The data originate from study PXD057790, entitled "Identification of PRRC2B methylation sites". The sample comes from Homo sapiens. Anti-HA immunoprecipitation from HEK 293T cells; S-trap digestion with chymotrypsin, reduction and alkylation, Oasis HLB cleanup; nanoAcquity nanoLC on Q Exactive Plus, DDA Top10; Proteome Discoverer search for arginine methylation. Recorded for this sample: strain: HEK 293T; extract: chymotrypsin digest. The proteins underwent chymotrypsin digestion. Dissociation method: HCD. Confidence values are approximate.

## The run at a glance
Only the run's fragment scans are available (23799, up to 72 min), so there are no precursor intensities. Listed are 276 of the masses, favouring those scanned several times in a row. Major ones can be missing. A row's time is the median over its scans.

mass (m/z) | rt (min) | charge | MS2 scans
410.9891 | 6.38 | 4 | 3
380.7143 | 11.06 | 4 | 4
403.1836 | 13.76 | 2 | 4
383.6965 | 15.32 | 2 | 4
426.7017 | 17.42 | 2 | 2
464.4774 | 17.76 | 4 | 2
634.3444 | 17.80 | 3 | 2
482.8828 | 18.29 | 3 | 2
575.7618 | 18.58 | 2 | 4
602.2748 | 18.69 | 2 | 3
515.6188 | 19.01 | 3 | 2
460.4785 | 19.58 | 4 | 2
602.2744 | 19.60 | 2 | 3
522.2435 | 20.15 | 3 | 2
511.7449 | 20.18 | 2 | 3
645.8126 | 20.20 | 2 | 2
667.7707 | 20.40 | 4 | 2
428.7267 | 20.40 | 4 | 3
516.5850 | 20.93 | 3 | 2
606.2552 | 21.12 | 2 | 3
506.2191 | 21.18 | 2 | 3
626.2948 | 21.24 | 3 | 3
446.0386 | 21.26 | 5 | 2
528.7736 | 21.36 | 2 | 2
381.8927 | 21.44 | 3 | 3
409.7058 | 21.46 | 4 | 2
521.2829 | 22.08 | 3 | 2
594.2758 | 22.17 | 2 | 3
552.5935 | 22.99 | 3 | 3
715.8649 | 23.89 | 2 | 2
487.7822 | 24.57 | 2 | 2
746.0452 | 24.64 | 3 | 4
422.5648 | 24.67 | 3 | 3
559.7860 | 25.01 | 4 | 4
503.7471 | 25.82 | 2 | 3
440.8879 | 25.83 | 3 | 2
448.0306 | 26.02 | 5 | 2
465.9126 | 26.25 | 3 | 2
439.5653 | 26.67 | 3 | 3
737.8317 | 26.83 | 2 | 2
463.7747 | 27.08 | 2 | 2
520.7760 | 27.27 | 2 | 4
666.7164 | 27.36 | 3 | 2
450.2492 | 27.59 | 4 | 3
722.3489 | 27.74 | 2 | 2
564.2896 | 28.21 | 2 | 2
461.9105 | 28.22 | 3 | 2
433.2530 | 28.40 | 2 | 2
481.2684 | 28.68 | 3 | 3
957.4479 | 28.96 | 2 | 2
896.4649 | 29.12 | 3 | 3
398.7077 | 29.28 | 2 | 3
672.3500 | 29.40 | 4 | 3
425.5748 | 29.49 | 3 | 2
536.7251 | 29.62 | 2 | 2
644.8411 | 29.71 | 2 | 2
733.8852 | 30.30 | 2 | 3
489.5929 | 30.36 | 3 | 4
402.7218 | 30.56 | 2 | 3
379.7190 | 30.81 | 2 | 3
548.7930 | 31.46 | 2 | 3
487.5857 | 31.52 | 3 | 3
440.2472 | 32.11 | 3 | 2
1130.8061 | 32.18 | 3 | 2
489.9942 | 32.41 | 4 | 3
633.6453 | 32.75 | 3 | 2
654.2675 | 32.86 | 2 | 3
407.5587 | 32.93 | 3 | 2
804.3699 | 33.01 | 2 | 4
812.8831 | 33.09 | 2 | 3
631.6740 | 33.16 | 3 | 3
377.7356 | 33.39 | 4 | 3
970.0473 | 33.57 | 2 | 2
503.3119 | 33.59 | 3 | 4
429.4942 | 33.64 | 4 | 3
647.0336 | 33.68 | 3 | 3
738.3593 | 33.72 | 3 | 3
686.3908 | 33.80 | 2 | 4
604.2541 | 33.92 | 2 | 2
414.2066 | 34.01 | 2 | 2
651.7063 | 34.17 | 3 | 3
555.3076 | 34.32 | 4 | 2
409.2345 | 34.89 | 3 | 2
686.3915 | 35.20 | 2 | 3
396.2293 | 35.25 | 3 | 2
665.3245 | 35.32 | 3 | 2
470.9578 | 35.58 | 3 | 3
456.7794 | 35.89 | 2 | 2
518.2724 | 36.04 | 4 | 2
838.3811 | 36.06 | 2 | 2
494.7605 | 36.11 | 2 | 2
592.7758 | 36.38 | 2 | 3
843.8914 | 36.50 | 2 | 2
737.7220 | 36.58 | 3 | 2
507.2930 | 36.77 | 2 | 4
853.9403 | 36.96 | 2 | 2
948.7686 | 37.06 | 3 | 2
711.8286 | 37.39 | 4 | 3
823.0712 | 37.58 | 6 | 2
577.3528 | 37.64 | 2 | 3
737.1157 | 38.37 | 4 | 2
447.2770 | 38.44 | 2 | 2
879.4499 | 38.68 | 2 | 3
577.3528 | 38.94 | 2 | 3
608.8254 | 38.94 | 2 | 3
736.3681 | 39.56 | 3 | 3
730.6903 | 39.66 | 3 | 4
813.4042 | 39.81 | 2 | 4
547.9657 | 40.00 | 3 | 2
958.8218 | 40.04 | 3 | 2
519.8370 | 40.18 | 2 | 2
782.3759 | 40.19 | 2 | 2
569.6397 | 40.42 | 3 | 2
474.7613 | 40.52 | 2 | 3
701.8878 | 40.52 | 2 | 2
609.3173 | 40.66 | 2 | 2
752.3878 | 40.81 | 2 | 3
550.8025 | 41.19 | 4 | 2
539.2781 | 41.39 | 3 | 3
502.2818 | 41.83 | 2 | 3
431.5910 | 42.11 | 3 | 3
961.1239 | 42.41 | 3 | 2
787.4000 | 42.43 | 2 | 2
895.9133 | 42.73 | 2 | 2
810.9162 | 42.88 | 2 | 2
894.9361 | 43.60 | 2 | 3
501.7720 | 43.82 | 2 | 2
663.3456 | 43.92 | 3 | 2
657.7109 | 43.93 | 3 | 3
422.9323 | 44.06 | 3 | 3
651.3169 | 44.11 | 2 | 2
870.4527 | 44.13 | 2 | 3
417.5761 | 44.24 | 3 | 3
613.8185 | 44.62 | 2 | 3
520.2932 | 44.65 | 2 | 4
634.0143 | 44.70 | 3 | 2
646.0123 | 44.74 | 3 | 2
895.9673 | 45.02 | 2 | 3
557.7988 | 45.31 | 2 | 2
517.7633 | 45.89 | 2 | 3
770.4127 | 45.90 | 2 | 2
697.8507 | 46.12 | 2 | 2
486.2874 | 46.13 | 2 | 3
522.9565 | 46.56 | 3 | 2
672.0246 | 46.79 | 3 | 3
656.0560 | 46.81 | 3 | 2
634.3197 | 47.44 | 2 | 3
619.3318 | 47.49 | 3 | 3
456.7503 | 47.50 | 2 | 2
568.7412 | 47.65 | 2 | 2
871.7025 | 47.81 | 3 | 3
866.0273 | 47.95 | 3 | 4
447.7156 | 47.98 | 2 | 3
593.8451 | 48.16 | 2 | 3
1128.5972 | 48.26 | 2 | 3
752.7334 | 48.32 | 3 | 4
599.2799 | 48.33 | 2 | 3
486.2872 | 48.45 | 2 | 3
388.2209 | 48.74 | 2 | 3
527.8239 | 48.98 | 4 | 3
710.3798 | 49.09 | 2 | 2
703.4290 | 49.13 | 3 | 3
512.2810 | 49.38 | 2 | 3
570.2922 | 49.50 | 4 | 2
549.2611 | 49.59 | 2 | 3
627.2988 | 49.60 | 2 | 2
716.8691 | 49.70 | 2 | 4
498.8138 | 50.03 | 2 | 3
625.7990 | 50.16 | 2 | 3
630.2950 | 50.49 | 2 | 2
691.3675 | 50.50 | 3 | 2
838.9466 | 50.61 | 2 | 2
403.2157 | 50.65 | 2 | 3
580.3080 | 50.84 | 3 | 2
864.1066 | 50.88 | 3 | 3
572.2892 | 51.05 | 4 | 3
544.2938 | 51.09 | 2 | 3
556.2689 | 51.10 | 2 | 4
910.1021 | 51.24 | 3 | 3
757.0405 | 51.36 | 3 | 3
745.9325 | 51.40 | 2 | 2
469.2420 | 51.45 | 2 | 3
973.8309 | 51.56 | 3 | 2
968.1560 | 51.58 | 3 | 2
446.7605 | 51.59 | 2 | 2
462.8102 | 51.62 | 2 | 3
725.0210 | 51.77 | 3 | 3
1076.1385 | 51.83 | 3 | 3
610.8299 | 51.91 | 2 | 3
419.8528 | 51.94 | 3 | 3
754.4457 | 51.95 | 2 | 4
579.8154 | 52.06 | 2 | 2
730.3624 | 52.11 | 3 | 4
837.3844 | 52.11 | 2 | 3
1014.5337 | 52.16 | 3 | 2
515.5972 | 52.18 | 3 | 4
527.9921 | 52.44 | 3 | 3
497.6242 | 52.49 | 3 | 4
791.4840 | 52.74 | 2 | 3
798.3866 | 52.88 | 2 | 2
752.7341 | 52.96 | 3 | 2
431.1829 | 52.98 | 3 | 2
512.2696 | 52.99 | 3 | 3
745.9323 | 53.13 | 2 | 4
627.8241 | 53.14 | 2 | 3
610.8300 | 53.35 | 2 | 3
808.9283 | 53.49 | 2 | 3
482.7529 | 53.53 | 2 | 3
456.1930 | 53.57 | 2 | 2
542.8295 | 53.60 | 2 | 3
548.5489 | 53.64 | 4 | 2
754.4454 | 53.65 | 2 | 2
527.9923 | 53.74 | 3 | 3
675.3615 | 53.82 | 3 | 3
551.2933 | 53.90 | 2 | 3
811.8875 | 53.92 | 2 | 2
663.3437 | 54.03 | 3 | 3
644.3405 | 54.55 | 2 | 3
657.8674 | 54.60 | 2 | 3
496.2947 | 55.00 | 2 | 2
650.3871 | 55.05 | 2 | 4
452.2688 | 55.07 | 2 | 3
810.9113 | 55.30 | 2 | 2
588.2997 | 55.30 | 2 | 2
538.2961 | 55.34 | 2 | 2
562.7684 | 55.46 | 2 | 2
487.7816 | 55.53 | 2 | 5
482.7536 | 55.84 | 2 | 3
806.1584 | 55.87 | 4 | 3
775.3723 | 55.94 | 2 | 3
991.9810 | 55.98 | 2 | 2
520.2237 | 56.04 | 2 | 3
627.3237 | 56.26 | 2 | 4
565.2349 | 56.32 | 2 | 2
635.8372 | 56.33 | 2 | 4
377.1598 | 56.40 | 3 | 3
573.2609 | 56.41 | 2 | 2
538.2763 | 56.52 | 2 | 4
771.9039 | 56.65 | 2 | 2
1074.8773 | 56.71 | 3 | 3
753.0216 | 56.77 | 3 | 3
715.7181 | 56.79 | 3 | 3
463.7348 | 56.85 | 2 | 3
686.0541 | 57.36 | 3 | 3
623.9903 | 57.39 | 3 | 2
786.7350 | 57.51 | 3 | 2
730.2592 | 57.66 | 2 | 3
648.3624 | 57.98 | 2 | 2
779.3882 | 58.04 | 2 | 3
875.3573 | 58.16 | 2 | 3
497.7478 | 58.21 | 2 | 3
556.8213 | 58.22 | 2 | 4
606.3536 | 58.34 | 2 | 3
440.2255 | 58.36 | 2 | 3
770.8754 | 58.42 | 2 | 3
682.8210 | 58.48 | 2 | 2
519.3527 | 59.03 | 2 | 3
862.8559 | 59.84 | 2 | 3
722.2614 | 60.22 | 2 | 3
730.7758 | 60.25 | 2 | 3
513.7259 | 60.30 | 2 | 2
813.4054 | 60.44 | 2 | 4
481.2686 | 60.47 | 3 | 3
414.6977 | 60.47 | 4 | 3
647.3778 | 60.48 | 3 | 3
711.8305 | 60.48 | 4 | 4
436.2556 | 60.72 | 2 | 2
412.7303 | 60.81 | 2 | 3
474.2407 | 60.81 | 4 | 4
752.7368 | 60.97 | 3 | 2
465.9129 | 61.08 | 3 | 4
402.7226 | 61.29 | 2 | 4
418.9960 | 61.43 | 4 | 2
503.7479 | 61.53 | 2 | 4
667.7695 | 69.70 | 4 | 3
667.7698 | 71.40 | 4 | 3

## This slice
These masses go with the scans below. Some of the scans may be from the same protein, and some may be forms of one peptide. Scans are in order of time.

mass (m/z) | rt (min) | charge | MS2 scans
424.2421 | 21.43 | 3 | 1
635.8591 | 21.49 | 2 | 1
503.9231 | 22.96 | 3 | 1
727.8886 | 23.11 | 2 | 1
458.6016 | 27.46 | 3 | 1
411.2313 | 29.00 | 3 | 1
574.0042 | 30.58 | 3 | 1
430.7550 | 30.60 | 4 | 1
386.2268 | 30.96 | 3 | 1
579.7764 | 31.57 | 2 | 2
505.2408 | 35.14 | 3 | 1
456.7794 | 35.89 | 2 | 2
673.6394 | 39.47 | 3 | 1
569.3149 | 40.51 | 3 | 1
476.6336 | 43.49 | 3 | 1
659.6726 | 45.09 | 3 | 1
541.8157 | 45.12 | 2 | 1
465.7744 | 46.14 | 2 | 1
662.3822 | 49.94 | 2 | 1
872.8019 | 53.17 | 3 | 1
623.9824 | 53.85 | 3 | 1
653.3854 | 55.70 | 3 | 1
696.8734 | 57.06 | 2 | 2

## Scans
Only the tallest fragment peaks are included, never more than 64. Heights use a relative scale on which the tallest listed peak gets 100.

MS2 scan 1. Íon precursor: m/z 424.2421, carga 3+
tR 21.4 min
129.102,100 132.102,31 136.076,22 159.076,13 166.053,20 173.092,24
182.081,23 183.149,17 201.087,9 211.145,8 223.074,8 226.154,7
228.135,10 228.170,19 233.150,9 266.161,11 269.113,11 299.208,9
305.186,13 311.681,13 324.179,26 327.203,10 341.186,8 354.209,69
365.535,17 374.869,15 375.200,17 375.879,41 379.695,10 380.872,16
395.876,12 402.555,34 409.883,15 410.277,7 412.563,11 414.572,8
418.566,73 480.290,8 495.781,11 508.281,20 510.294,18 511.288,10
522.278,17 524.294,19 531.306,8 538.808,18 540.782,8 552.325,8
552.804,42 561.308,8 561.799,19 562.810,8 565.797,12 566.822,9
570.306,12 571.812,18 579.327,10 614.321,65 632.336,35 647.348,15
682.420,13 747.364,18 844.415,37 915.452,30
Top hit: KVKAPDNRETL
Confidence: 99%
Runners-up: none close
From: Dolichyl-diphosphooligosaccharide--protein glycosyltransferase subunit STT3B (STT3B, Q8TCJ2)
Peak labels:
* 132.10 = y1
* 211.15 = b2-NH3
* 228.17 = b2
* 233.15 = y2
* 299.21 = internal-VKA
* 311.68 = b6-NH3^2
* 410.28 = b4-NH3
* 418.57 = prec-NH3^3
* 522.28 = y9^2
* 561.31 = b10-H2O^2
* 561.80 = b10-NH3^2
* 562.81 = y10-H2O^2
* 570.31 = b10^2
* 571.81 = y10^2
* 614.32 = y5-H2O
* 632.34 = y5
* 747.36 = y6
* 844.42 = y7
* 915.45 = y8

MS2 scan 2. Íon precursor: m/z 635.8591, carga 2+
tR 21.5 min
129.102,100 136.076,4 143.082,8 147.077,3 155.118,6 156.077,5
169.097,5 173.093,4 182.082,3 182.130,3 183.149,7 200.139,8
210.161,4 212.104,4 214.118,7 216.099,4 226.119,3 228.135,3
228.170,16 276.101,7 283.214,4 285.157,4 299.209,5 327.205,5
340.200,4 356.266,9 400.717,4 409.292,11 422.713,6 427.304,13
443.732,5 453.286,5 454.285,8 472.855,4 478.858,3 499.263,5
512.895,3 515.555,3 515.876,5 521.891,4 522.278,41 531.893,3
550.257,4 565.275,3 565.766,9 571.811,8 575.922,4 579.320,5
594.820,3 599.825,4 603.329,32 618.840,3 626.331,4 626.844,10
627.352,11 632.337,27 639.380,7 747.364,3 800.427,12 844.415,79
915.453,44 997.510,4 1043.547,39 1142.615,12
Same neutral mass as scan 1, at another charge and at about the same time. The peaks in common include that scan's b2, y5, y6, y7, y8, y9^2 and y10^2.
Top hit: KVKAPDNRETL
Confidence: 99%
Runners-up: none close
From: Dolichyl-diphosphooligosaccharide--protein glycosyltransferase subunit STT3B (STT3B, Q8TCJ2)
Peak labels:
* 169.10 = internal-AP
* 200.14 = internal-KA
* 210.16 = b2-H2O
* 228.17 = b2
* 299.21 = internal-VKA
* 356.27 = b3
* 409.29 = b4-H2O
* 422.71 = y7^2
* 427.30 = b4
* 522.28 = y9^2
* 571.81 = y10^2
* 627.35 = prec-NH3^2
* 632.34 = y5
* 639.38 = b6
* 747.36 = y6
* 844.42 = y7
* 915.45 = y8
* 1043.55 = y9
* 1142.62 = y10

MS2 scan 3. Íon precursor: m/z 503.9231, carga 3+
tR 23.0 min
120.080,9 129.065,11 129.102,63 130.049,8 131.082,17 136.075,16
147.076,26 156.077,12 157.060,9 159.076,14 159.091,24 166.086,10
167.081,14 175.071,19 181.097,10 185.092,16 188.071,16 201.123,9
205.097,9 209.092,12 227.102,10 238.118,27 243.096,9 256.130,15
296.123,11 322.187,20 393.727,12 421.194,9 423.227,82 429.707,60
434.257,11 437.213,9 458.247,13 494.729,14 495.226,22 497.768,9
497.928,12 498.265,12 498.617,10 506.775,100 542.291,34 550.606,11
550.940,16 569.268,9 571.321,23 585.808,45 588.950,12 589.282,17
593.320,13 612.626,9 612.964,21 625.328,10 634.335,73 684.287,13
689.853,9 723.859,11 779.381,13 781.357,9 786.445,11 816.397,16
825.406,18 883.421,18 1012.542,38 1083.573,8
Top hit: [+42.0106]-AEPSAPESKHKSSL
Confidence: 99%
Runners-up: none close
From: Dolichyl-diphosphooligosaccharide--protein glycosyltransferase subunit STT3B (STT3B, Q8TCJ2)
Peak labels:
* 201.12 = y2-H2O
* 238.12 = internal-PSA-H2O
* 243.10 = b2
* 256.13 = internal-PSA
* 393.73 = y7^2
* 423.23 = y12^3
* 434.26 = y4
* 458.25 = y8^2
* 497.77 = y9-H2O^2
* 498.27 = y9-NH3^2
* 506.78 = y9^2
* 542.29 = y10^2
* 571.32 = y5
* 585.81 = y11^2
* 625.33 = y12-H2O^2
* 634.34 = y12^2
* 689.85 = y13-H2O^2
* 786.45 = y7
* 1012.54 = y9
* 1083.57 = y10

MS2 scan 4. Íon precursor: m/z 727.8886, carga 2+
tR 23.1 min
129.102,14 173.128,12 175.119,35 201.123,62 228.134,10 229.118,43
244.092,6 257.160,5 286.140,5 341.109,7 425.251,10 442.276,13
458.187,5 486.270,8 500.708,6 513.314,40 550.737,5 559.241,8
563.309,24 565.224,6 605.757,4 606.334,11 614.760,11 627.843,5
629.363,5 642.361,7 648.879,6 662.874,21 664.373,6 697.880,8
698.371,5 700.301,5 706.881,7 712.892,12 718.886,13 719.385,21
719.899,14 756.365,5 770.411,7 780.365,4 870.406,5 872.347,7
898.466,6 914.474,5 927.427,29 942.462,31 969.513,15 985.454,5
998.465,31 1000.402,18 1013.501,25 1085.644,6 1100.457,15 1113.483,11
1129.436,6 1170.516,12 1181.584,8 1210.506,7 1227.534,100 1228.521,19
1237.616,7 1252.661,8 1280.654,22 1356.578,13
Top hit: SIERAQQEAPAVR
Confidence: 99%
Runners-up: none close
From: Probable ATP-dependent RNA helicase DDX28 (DDX28, Q9NUL7)
Peak labels:
* 173.13 = a2
* 175.12 = y1
* 201.12 = b2
* 257.16 = y2-NH3
* 425.25 = y4-NH3
* 442.28 = y4
* 486.27 = b4
* 513.31 = y5
* 563.31 = y10^2
* 642.36 = y6
* 718.89 = prec-H2O^2
* 719.39 = prec-NH3^2
* 770.41 = y7
* 898.47 = y8
* 914.47 = a8
* 942.46 = b8
* 969.51 = y9
* 1013.50 = b9
* 1181.58 = b11
* 1237.62 = y11-NH3
* 1252.66 = a12
* 1280.65 = b12

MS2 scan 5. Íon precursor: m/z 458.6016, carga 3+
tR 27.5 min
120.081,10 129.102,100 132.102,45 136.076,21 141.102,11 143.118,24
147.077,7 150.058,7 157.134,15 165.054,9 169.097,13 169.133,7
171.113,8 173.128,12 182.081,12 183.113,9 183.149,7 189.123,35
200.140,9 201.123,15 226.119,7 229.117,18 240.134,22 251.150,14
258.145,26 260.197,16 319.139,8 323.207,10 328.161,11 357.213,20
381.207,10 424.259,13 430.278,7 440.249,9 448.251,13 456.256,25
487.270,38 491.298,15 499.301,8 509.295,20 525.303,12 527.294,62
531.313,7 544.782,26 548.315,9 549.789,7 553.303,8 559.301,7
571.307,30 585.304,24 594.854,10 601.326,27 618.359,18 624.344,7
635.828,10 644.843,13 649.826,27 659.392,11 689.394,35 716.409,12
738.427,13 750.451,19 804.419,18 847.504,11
Top hit: KAAGGAAPPKPAPAGL
Confidence: 99%
Runners-up: none close
From: Dolichyl-diphosphooligosaccharide--protein glycosyltransferase subunit STT3B (STT3B, Q8TCJ2)
Peak labels:
* 132.10 = y1
* 171.11 = y2-H2O
* 183.11 = b2-NH3
* 189.12 = y2
* 200.14 = b2
* 226.12 = internal-PAG
* 240.13 = internal-AAP
* 323.21 = internal-PPK
* 357.21 = y4
* 424.26 = y9^2
* 456.26 = b6
* 491.30 = internal-PPKPA
* 499.30 = a7
* 509.30 = b12^2
* 525.30 = y6
* 527.29 = b7
* 624.34 = b8
* 750.45 = y8
* 847.50 = y9

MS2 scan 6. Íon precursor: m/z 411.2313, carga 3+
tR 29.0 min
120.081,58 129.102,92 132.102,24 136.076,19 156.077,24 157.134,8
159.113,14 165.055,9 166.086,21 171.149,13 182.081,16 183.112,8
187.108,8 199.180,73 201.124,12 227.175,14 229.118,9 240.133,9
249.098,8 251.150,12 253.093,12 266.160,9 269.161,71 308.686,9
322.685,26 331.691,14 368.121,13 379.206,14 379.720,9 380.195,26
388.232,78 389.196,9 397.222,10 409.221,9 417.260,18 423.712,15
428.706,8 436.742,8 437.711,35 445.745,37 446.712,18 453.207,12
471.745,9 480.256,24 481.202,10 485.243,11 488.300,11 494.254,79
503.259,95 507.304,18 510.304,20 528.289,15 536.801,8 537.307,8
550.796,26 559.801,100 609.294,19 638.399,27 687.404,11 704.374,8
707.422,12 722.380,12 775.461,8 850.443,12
Top hit: ILDDHKIQHL
Confidence: 99%
Runners-up: none close
From: Probable ATP-dependent RNA helicase DDX28 (DDX28, Q9NUL7)
Peak labels:
* 132.10 = y1
* 199.18 = a2
* 201.12 = internal-LD-CO
* 227.18 = b2
* 229.12 = internal-LD
* 251.15 = y2-H2O
* 253.09 = internal-DH
* 266.16 = internal-HK
* 269.16 = y2
* 368.12 = internal-DDH
* 379.21 = y3-H2O
* 379.72 = y6-NH3^2
* 380.20 = y3-NH3
* 388.23 = y6^2
* 397.22 = y3
* 436.74 = y7-H2O^2
* 445.75 = y7^2
* 481.20 = internal-LDDH
* 494.25 = y8-H2O^2
* 503.26 = y8^2
* 507.30 = internal-HKIQ
* 510.30 = y4
* 550.80 = b9^2
* 559.80 = y9^2
* 638.40 = y5
* 704.37 = b6-H2O
* 722.38 = b6
* 775.46 = y6

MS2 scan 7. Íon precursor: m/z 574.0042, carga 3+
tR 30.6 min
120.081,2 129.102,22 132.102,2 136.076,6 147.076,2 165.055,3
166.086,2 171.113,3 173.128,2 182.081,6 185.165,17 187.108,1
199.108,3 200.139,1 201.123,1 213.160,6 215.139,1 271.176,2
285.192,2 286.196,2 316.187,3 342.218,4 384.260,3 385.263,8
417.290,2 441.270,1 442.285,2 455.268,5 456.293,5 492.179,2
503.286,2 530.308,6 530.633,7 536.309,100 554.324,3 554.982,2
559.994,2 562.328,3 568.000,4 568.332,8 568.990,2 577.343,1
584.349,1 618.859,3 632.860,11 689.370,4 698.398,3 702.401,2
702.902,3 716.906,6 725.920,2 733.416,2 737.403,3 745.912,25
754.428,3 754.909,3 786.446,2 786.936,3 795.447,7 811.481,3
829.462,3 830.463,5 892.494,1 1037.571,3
Top hit: LVSARRPELNQPARL
Confidence: 99%
Runners-up: none close
From: Probable ATP-dependent RNA helicase DDX28 (DDX28, Q9NUL7)
Peak labels:
* 132.10 = y1
* 185.17 = a2
* 213.16 = b2
* 271.18 = y2-NH3
* 342.22 = b6^2
* 455.27 = b8^2
* 456.29 = y4
* 503.29 = y13^3
* 536.31 = y14^3
* 568.00 = prec-H2O^3
* 568.33 = prec-NH3^3
* 584.35 = y5
* 632.86 = b11^2
* 698.40 = y6
* 702.40 = y12-NH3^2
* 716.91 = b13^2
* 745.91 = y13-NH3^2
* 754.43 = y13^2
* 786.45 = b14-NH3^2
* 795.45 = y14-NH3^2
* 811.48 = y7
* 892.49 = b8-NH3
* 1037.57 = y9

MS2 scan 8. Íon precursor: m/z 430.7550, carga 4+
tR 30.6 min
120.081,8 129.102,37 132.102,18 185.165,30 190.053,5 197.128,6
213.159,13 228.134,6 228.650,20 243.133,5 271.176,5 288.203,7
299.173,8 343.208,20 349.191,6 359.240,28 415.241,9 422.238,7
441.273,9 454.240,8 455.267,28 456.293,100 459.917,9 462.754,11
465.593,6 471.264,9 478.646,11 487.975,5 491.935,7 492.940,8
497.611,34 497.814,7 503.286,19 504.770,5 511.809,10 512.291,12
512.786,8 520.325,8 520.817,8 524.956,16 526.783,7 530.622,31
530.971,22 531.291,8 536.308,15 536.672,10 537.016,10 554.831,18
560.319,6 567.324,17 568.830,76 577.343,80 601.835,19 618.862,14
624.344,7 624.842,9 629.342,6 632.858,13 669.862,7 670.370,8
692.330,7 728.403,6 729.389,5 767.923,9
Same neutral mass as scan 7, at another charge and at about the same time. The peaks in common include scan 7's b2, b8^2, b11^2, y1, y4, y13^3 and y14^3.
Top hit: LVSARRPELNQPARL
Confidence: 99%
Runners-up: none close
From: Probable ATP-dependent RNA helicase DDX28 (DDX28, Q9NUL7)
Peak labels:
* 132.10 = y1
* 185.17 = a2
* 213.16 = b2
* 228.13 = internal-LN
* 228.65 = y4^2
* 243.13 = internal-EL
* 271.18 = y2-NH3
* 288.20 = y2
* 359.24 = y3
* 422.24 = b11^3
* 455.27 = b8^2
* 456.29 = y4
* 503.29 = y13^3
* 511.81 = b9^2
* 536.31 = y14^3
* 560.32 = b10-NH3^2
* 567.32 = y5-NH3
* 568.83 = b10^2
* 624.34 = b11-NH3^2
* 624.84 = b11-NH3^2 M+1
* 632.86 = b11^2

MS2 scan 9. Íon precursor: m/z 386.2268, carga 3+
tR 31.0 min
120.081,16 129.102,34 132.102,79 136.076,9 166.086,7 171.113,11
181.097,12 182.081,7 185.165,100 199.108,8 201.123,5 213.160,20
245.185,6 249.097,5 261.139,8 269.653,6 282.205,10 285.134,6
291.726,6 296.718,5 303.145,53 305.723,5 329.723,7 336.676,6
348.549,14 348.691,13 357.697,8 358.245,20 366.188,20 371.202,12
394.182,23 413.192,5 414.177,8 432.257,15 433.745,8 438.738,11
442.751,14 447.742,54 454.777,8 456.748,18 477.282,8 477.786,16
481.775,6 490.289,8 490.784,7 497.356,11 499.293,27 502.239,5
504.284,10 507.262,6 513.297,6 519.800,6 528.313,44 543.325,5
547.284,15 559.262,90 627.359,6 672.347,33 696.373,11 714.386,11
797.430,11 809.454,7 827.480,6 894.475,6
Top hit: RVDKAGSPTLL
Confidence: 99%
Runners-up: none close
From: Dolichyl-diphosphooligosaccharide--protein glycosyltransferase subunit STT3B (STT3B, Q8TCJ2)
Peak labels:
* 120.08 = b2-NH3^2
* 132.10 = y1
* 245.19 = y2
* 348.69 = b7-H2O^2
* 357.70 = b7^2
* 371.20 = b3
* 447.74 = b9-H2O^2
* 456.75 = b9^2
* 499.29 = b4
* 504.28 = b10-H2O^2
* 513.30 = b10^2
* 627.36 = b6
* 696.37 = b7-H2O
* 714.39 = b7
* 894.48 = b9-H2O

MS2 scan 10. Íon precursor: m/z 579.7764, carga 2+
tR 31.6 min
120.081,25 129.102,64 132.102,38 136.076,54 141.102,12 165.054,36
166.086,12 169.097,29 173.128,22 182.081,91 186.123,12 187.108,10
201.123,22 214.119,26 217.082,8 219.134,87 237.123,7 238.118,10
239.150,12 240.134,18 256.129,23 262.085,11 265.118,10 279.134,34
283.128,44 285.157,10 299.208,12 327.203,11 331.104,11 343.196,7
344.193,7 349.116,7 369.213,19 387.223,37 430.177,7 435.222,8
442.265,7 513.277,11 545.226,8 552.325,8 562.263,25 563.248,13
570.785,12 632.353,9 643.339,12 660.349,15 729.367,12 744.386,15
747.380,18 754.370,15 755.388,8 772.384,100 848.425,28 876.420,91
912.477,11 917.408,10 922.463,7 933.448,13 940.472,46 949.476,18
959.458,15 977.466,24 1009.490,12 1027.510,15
Top hit: LQRDFSETY
Confidence: 99%
Runners-up: none close
From: Protein HEXIM1 (HEXIM1, O94992)
Peak labels:
* 120.08 = immonium F
* 136.08 = immonium Y
* 182.08 = y1
* 265.12 = y2-H2O
* 283.13 = y2
* 513.28 = b4
* 632.35 = a5
* 660.35 = b5
* 729.37 = b6-H2O
* 747.38 = b6
* 848.43 = a7
* 876.42 = b7
* 917.41 = y7
* 949.48 = a8
* 959.46 = b8-H2O
* 977.47 = b8

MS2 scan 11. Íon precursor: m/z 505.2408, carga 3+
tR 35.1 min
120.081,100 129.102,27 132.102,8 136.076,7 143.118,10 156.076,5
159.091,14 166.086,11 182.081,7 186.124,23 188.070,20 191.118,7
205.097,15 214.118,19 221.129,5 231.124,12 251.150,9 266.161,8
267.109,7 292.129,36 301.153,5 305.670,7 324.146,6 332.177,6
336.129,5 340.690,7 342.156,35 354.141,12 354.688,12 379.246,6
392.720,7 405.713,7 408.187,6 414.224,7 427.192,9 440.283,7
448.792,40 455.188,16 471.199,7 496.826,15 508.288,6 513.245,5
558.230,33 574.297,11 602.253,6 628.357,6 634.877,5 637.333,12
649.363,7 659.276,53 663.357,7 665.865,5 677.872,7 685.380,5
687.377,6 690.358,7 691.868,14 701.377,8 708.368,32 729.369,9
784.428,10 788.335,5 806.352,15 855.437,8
Top hit: KHLEEAFTSEHW
Confidence: 99%
Runners-up: none close
From: Dolichyl-diphosphooligosaccharide--protein glycosyltransferase subunit STT3B (STT3B, Q8TCJ2)
Peak labels:
* 120.08 = immonium F
* 159.09 = immonium W
* 205.10 = y1
* 251.15 = internal-HL
* 266.16 = b2
* 267.11 = internal-EH
* 324.15 = y2-H2O
* 336.13 = internal-SEH-H2O
* 342.16 = y2
* 354.14 = internal-SEH
* 354.69 = b6^2
* 379.25 = b3
* 455.19 = internal-TSEH
* 471.20 = y3
* 508.29 = b4
* 558.23 = y4
* 637.33 = b5
* 659.28 = y5
* 690.36 = b6-H2O
* 708.37 = b6
* 788.34 = y6-H2O
* 806.35 = y6
* 855.44 = b7

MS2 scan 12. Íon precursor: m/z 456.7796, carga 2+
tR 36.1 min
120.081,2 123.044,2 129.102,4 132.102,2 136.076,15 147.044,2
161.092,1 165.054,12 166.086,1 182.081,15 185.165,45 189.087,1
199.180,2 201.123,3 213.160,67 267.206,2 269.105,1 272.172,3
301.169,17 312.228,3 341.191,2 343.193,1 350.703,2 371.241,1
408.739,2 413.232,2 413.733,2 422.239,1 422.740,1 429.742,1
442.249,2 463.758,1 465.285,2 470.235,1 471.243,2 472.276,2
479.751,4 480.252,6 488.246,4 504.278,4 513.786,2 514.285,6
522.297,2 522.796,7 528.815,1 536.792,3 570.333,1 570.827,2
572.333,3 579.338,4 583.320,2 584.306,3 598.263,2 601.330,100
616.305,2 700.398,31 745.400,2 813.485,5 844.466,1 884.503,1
Top hit: VLVPSREL
Confidence: 95%
Runners-up: none close
From: Probable ATP-dependent RNA helicase DDX28 (DDX28, Q9NUL7)
Peak labels:
* 132.10 = y1
* 185.17 = a2
* 213.16 = b2
* 301.17 = y5^2
* 312.23 = b3
* 341.19 = internal-PSR
* 350.70 = y6^2
* 470.24 = internal-PSRE
* 504.28 = y4
* 583.32 = y5-H2O
* 584.31 = y5-NH3
* 601.33 = y5
* 700.40 = y6
* 813.49 = y7

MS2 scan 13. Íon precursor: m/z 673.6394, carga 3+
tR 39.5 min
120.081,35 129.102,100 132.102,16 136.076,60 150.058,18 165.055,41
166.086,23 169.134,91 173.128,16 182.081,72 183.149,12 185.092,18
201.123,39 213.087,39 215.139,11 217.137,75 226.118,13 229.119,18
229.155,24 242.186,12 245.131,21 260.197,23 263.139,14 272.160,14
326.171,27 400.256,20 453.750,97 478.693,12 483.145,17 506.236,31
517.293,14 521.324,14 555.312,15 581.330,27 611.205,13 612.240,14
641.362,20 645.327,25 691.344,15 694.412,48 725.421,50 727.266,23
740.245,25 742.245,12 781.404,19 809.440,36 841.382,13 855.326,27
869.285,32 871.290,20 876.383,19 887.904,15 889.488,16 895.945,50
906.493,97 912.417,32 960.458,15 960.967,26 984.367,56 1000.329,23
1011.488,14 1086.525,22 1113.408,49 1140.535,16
Top hit: LMDDHDQEEPDLKTGLY
Confidence: 99%
Runners-up: none close
From: Protein HEXIM1 (HEXIM1, O94992)
Peak labels:
* 136.08 = immonium Y
* 182.08 = y1
* 217.14 = a2
* 245.13 = b2
* 272.16 = internal-TGL
* 326.17 = internal-PDL
* 400.26 = internal-LKTG
* 453.75 = y8^2
* 483.15 = internal-DDHD
* 555.31 = internal-PDLKT
* 581.33 = y5
* 612.24 = b5
* 694.41 = y6
* 727.27 = b6
* 809.44 = y7
* 855.33 = b7
* 887.90 = y15^2
* 906.49 = y8
* 984.37 = b8
* 1113.41 = b9

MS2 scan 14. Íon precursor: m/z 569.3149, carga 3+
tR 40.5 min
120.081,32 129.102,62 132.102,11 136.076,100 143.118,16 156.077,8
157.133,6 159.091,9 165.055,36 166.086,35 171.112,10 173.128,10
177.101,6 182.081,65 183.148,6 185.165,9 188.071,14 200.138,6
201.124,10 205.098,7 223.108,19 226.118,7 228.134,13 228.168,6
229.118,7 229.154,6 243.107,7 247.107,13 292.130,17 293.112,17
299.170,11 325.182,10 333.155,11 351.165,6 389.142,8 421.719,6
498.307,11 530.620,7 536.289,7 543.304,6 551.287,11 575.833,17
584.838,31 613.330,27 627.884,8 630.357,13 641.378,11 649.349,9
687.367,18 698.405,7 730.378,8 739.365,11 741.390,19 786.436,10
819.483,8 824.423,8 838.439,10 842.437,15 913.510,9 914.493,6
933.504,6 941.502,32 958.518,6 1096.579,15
Top hit: LRIDDQTVKVINQY as its M+1 isotope
Confidence: 99%
Runners-up: none close
From: Ubiquitin carboxyl-terminal hydrolase 10 (USP10, Q14694)
Peak labels:
* 136.08 = immonium Y
* 182.08 = y1
* 292.13 = y2-H2O
* 293.11 = y2-NH3
* 421.72 = b7^2
* 498.31 = b4
* 575.83 = b10-H2O^2
* 584.84 = b10^2
* 613.33 = b5
* 641.38 = b11^2
* 698.41 = b12^2
* 741.39 = b6
* 824.42 = b7-H2O
* 842.44 = b7
* 913.51 = a8
* 941.50 = b8

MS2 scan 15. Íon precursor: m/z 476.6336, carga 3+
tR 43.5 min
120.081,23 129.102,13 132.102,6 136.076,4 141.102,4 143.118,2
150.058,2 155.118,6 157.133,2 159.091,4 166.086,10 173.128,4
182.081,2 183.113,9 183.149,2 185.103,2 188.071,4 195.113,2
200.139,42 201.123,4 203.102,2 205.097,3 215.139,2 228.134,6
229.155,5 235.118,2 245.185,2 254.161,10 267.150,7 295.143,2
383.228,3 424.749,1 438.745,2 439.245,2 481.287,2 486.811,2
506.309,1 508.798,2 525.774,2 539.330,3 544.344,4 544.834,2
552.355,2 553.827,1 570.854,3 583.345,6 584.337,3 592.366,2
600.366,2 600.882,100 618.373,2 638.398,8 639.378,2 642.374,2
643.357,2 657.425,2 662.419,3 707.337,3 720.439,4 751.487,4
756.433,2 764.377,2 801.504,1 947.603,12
Top hit: NLPRPVLVRPGPL
Confidence: 99%
Runners-up: none close
From: Probable ATP-dependent RNA helicase DDX28 (DDX28, Q9NUL7)
Peak labels:
* 132.10 = y1
* 200.14 = a2
* 228.13 = b2
* 229.16 = y2
* 254.16 = internal-PR
* 383.23 = y4
* 481.29 = b4
* 539.33 = y5
* 552.36 = y10^2
* 592.37 = y11-NH3^2
* 600.37 = b11^2
* 600.88 = y11^2
* 638.40 = y6
* 657.43 = y12^2
* 751.49 = y7
* 947.60 = y9

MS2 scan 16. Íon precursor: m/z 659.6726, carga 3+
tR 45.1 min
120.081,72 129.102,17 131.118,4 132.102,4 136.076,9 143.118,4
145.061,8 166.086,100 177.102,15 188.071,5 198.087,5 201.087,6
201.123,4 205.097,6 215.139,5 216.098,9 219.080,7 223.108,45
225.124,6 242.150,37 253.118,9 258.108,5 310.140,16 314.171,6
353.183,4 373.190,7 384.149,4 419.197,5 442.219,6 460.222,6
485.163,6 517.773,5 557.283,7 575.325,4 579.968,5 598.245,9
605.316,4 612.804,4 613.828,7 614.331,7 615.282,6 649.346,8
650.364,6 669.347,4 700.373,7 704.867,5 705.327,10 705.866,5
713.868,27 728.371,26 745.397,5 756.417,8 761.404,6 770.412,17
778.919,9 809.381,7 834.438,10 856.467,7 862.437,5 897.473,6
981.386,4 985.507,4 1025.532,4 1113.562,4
Top hit: SQNRELKEQLAELQSGF
Confidence: 99%
Runners-up: none close
From: Golgin subfamily A member 2 (GOLGA2, Q08379)
Peak labels:
* 120.08 = immonium F
* 145.06 = internal-SG
* 166.09 = y1
* 198.09 = b2-H2O
* 201.09 = internal-AE
* 205.10 = y2-H2O
* 216.10 = b2
* 223.11 = y2
* 242.15 = internal-QL
* 258.11 = internal-EQ
* 310.14 = y3
* 314.17 = internal-LAE
* 557.28 = b9^2
* 605.32 = b10-NH3^2
* 613.83 = b10^2
* 614.33 = b10^2 M+1
* 615.28 = b5
* 649.35 = b11^2
* 700.37 = a6
* 704.87 = b12-H2O^2
* 713.87 = b12^2
* 728.37 = b6
* 761.40 = b13-H2O^2
* 770.41 = b13^2
* 834.44 = b14^2
* 856.47 = b7
* 985.51 = b8
* 1113.56 = b9

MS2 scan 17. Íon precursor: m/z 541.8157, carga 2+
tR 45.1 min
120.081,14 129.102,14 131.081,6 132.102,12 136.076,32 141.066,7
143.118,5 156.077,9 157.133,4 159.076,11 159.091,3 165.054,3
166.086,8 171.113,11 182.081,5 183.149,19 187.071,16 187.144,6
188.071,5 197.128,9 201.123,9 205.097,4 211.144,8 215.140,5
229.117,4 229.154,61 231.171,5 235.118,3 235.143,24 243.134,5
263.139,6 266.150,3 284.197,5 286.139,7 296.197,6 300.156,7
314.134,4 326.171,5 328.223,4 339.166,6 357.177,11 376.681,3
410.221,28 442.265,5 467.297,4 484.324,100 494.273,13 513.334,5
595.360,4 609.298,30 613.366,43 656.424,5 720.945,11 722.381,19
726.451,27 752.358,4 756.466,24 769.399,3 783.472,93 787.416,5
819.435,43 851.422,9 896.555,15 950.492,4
Top hit: ADLGLEPRVL
Confidence: 99%
Runners-up: none close
From: Probable ATP-dependent RNA helicase DDX28 (DDX28, Q9NUL7)
Peak labels:
* 132.10 = y1
* 159.08 = a2
* 187.07 = b2
* 231.17 = y2
* 284.20 = internal-LGL
* 286.14 = internal-DLG
* 300.16 = b3
* 339.17 = b4-H2O
* 357.18 = b4
* 467.30 = y4-NH3
* 484.32 = y4
* 595.36 = y5-H2O
* 613.37 = y5
* 726.45 = y6
* 783.47 = y7
* 896.56 = y8

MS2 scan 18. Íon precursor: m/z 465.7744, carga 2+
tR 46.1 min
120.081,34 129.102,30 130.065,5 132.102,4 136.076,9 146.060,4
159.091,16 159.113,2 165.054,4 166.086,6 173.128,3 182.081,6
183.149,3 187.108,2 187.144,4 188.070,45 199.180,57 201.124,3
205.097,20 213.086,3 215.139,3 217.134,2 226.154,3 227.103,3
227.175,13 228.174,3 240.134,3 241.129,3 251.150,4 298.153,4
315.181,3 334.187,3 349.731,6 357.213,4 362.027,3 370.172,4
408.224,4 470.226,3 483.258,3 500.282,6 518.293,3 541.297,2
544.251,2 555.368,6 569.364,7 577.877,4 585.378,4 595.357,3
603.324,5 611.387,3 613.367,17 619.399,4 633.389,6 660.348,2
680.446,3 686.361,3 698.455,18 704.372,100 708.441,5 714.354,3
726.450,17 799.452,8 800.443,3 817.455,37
Top hit: LLTRELW
Confidence: 99%
Runners-up: none close
From: Dolichyl-diphosphooligosaccharide--protein glycosyltransferase subunit STT3B (STT3B, Q8TCJ2)
Peak labels:
* 159.09 = immonium W
* 187.14 = internal-LT-CO
* 199.18 = a2
* 205.10 = y1
* 215.14 = internal-LT
* 227.18 = b2
* 500.28 = internal-LTRE
* 595.36 = b5-H2O
* 603.32 = y4
* 613.37 = b5
* 686.36 = y5-H2O
* 698.46 = a6
* 704.37 = y5
* 708.44 = b6-H2O
* 726.45 = b6
* 799.45 = y6-H2O
* 817.46 = y6

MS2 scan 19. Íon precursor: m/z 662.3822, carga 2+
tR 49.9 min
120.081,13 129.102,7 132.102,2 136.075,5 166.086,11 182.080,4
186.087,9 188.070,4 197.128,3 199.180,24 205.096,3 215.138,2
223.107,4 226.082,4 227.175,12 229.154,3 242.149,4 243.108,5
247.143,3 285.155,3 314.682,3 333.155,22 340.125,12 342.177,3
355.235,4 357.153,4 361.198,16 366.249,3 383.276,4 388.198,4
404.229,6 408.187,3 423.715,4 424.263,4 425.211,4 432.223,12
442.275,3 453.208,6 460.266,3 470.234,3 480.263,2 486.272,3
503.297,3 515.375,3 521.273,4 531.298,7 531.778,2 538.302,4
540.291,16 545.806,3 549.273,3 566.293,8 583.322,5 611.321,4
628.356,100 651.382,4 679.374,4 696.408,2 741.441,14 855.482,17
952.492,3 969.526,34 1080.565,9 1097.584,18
Top hit: LLQNNLPAVRW
Confidence: 99%
Runners-up: none close
From: T-complex protein 1 subunit epsilon (CCT5, P48643)
Peak labels:
* 199.18 = a2
* 205.10 = y1
* 227.18 = b2
* 242.15 = internal-LQ
* 243.11 = internal-QN
* 314.68 = y5^2
* 342.18 = internal-NNL
* 355.24 = b3
* 357.15 = internal-QNN
* 361.20 = y2
* 424.26 = internal-PAVR
* 460.27 = y3
* 470.23 = internal-LQNN
* 531.30 = y4
* 566.29 = b5-NH3
* 583.32 = b5
* 628.36 = y5
* 679.37 = b6-NH3
* 696.41 = b6
* 741.44 = y6
* 855.48 = y7
* 952.49 = y8-NH3
* 969.53 = y8
* 1080.57 = y9-NH3
* 1097.58 = y9

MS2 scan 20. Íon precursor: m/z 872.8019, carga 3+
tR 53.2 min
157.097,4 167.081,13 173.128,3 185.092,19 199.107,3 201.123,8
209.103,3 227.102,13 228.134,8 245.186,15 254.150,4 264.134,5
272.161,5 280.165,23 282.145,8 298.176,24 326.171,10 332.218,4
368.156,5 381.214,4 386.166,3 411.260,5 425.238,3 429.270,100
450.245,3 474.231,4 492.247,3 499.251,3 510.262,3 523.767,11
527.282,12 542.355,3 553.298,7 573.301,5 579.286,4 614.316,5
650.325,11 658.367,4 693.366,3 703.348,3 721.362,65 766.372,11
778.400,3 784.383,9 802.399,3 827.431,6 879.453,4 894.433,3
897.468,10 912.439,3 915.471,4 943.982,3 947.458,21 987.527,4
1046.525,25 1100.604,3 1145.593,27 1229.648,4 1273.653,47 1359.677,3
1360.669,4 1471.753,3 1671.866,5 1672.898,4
Top hit: HALQEAAPEVVQPTTVQSSTIPSLL
Confidence: 99%
Runners-up: none close
From: Probable ATP-dependent RNA helicase DDX28 (DDX28, Q9NUL7)
Peak labels:
* 157.10 = internal-PS-CO
* 167.08 = internal-PS-H2O
* 173.13 = internal-TV-CO
* 185.09 = internal-PS
* 199.11 = internal-PT
* 201.12 = internal-TV
* 209.10 = b2
* 227.10 = internal-PE
* 228.13 = internal-VQ
* 245.19 = y2
* 280.17 = internal-IPS-H2O
* 298.18 = internal-IPS
* 326.17 = internal-PEV
* 332.22 = y3
* 411.26 = y4-H2O
* 425.24 = internal-PEVV
* 429.27 = y4
* 450.25 = b4
* 474.23 = b9^2
* 523.77 = b10^2
* 527.28 = internal-PTTVQ
* 542.36 = y5
* 553.30 = internal-PEVVQ
* 573.30 = b11^2
* 579.29 = b5
* 614.32 = internal-PTTVQS
* 650.33 = b6
* 693.37 = a7
* 703.35 = b7-H2O
* 721.36 = b7
* 827.43 = b16-H2O^2
* 943.98 = b18^2
* 947.46 = b9
* 1046.53 = b10
* 1145.59 = b11
* 1273.65 = b12
* 1471.75 = b14
* 1671.87 = b16

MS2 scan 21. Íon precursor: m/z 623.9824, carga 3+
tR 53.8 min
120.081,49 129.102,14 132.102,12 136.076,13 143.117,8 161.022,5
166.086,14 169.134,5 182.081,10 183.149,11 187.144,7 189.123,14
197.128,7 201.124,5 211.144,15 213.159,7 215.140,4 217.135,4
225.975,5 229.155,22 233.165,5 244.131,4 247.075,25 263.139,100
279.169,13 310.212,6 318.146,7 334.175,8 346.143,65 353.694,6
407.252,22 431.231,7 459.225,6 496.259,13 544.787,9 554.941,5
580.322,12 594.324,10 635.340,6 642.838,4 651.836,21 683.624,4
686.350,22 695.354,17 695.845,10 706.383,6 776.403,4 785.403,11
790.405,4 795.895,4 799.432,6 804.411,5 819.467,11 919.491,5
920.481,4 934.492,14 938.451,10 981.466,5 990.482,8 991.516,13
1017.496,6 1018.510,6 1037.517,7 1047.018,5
Top hit: RLHPMAIDGPVDSFAPF
Confidence: 99%
Runners-up: none close
From: Cleavage and polyadenylation specificity factor subunit 1 (CPSF1, Q10570)
Peak labels:
* 120.08 = immonium F
* 166.09 = y1
* 169.13 = internal-PV-CO
* 197.13 = internal-PV
* 263.14 = y2
* 334.18 = y3
* 353.69 = b6^2
* 407.25 = b3
* 496.26 = b9^2
* 544.79 = b10^2
* 594.32 = b11^2
* 635.34 = b5
* 651.84 = b12^2
* 686.35 = b13-H2O^2
* 695.35 = b13^2
* 706.38 = b6
* 795.90 = b15-NH3^2
* 804.41 = b15^2
* 819.47 = b7
* 934.49 = b8
* 991.52 = b9

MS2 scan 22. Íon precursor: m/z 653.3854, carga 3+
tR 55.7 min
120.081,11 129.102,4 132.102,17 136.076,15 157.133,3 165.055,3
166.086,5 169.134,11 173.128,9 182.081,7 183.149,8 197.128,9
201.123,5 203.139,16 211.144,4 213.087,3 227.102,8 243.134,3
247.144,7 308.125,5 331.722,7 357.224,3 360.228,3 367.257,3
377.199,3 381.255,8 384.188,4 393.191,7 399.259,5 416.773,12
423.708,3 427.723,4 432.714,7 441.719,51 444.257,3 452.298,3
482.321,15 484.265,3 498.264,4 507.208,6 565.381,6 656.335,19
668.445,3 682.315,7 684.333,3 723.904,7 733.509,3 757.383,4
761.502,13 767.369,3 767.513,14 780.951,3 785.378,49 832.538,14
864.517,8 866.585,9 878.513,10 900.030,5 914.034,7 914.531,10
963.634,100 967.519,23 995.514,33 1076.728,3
Top hit: TVRSPDEPLPVVRIPVAL
Confidence: 99%
Runners-up: none close
From: Probable ATP-dependent RNA helicase DDX28 (DDX28, Q9NUL7)
Peak labels:
* 132.10 = y1
* 169.13 = internal-PV-CO
* 173.13 = a2
* 183.15 = internal-PL-CO
* 197.13 = internal-PV
* 201.12 = b2
* 203.14 = y2
* 211.14 = internal-PL
* 213.09 = internal-PD
* 227.10 = internal-EP
* 357.22 = b3
* 384.19 = b7-H2O^2
* 393.19 = b7^2
* 399.26 = y4
* 432.71 = b8-H2O^2
* 441.72 = b8^2
* 444.26 = b4
* 452.30 = internal-PVVR
* 482.32 = y9^2
* 498.26 = b9^2
* 565.38 = internal-PVVRI
* 656.34 = b6
* 668.45 = y6
* 723.90 = b13^2
* 757.38 = a7
* 767.37 = b7-H2O
* 767.51 = y7
* 785.38 = b7
* 866.59 = y8
* 878.51 = b16^2
* 914.03 = b17^2
* 914.53 = b17^2 M+1
* 963.63 = y9
* 967.52 = a9
* 995.51 = b9
* 1076.73 = y10

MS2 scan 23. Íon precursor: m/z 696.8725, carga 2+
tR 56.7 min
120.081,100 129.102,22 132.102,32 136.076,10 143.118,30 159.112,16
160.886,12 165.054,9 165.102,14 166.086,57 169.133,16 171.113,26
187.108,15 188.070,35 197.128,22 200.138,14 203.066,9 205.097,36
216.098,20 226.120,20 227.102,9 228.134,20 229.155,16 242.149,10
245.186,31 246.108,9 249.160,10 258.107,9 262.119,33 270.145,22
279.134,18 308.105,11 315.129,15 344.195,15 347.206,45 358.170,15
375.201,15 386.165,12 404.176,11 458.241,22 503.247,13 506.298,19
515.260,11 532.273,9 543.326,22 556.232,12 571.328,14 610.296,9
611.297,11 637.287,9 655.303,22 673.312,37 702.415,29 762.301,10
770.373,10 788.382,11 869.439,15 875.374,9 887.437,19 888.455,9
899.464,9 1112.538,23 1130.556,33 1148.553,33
Top hit: VSGTSASTPVFGGIL
Confidence: 99%
Runners-up: none close
From: Tripeptidyl-peptidase 1 (TPP1, O14773)
Peak labels:
* 120.08 = immonium F
* 132.10 = y1
* 159.11 = a2
* 187.11 = b2
* 226.12 = b3-H2O
* 228.13 = internal-GGI
* 245.19 = y2
* 246.11 = internal-SGT
* 262.12 = internal-FGG
* 344.20 = internal-PVF
* 375.20 = internal-FGGI
* 458.24 = internal-PVFGG
* 503.25 = b6
* 506.30 = y5
* 571.33 = internal-PVFGGI
* 673.31 = b8-H2O
* 702.42 = y7
* 770.37 = b9-H2O
* 788.38 = b9
* 869.44 = b10-H2O
* 887.44 = b10
* 1130.56 = b13-H2O
* 1148.55 = b13

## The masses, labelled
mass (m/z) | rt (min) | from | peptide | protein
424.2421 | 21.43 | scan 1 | KVKAPDNRETL | STT3B
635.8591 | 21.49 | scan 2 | KVKAPDNRETL | STT3B
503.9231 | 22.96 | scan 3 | [+42.0106]-AEPSAPESKHKSSL | STT3B
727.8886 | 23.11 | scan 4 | SIERAQQEAPAVR | DDX28
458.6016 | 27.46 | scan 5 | KAAGGAAPPKPAPAGL | STT3B
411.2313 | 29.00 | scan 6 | ILDDHKIQHL | DDX28
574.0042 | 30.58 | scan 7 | LVSARRPELNQPARL | DDX28
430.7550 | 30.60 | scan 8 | LVSARRPELNQPARL | DDX28
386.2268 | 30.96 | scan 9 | RVDKAGSPTLL | STT3B
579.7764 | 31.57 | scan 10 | LQRDFSETY | HEXIM1
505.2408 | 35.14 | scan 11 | KHLEEAFTSEHW | STT3B
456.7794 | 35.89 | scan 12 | VLVPSREL | DDX28
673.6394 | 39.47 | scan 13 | LMDDHDQEEPDLKTGLY | HEXIM1
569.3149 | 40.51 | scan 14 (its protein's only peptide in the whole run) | LRIDDQTVKVINQY as its M+1 isotope | USP10 (rests on one peptide)
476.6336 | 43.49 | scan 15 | NLPRPVLVRPGPL | DDX28
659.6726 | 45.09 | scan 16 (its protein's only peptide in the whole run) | SQNRELKEQLAELQSGF | GOLGA2 (rests on one peptide)
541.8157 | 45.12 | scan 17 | ADLGLEPRVL | DDX28
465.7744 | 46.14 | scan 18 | LLTRELW | STT3B
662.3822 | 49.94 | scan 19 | LLQNNLPAVRW | CCT5
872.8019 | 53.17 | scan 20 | HALQEAAPEVVQPTTVQSSTIPSLL | DDX28
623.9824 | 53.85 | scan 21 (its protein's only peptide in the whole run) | RLHPMAIDGPVDSFAPF | CPSF1 (rests on one peptide)
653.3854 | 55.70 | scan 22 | TVRSPDEPLPVVRIPVAL | DDX28
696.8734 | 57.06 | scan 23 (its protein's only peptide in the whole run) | VSGTSASTPVFGGIL | TPP1 (rests on one peptide)

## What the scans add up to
- Scans 1, 2, 3, 5, 9, 11 and 18: 6 peptides of Dolichyl-diphosphooligosaccharide--protein glycosyltransferase subunit STT3B (STT3B, Q8TCJ2). These scans cover residues 2-15, 43-58, 187-193, 703-713, 754-765 and 771-781 of its 826 residues.
- Scans 4, 6, 7, 8, 12, 15, 17, 20 and 22: 8 peptides of Probable ATP-dependent RNA helicase DDX28 (DDX28, Q9NUL7). These scans cover residues 25-42, 55-82, 108-120, 129-163, 208-215 and 416-425 of its 540 residues.
- Scans 10 and 13: 2 peptides of Protein HEXIM1 (HEXIM1, O94992). These scans cover residues 209-225 and 263-271 of its 359 residues.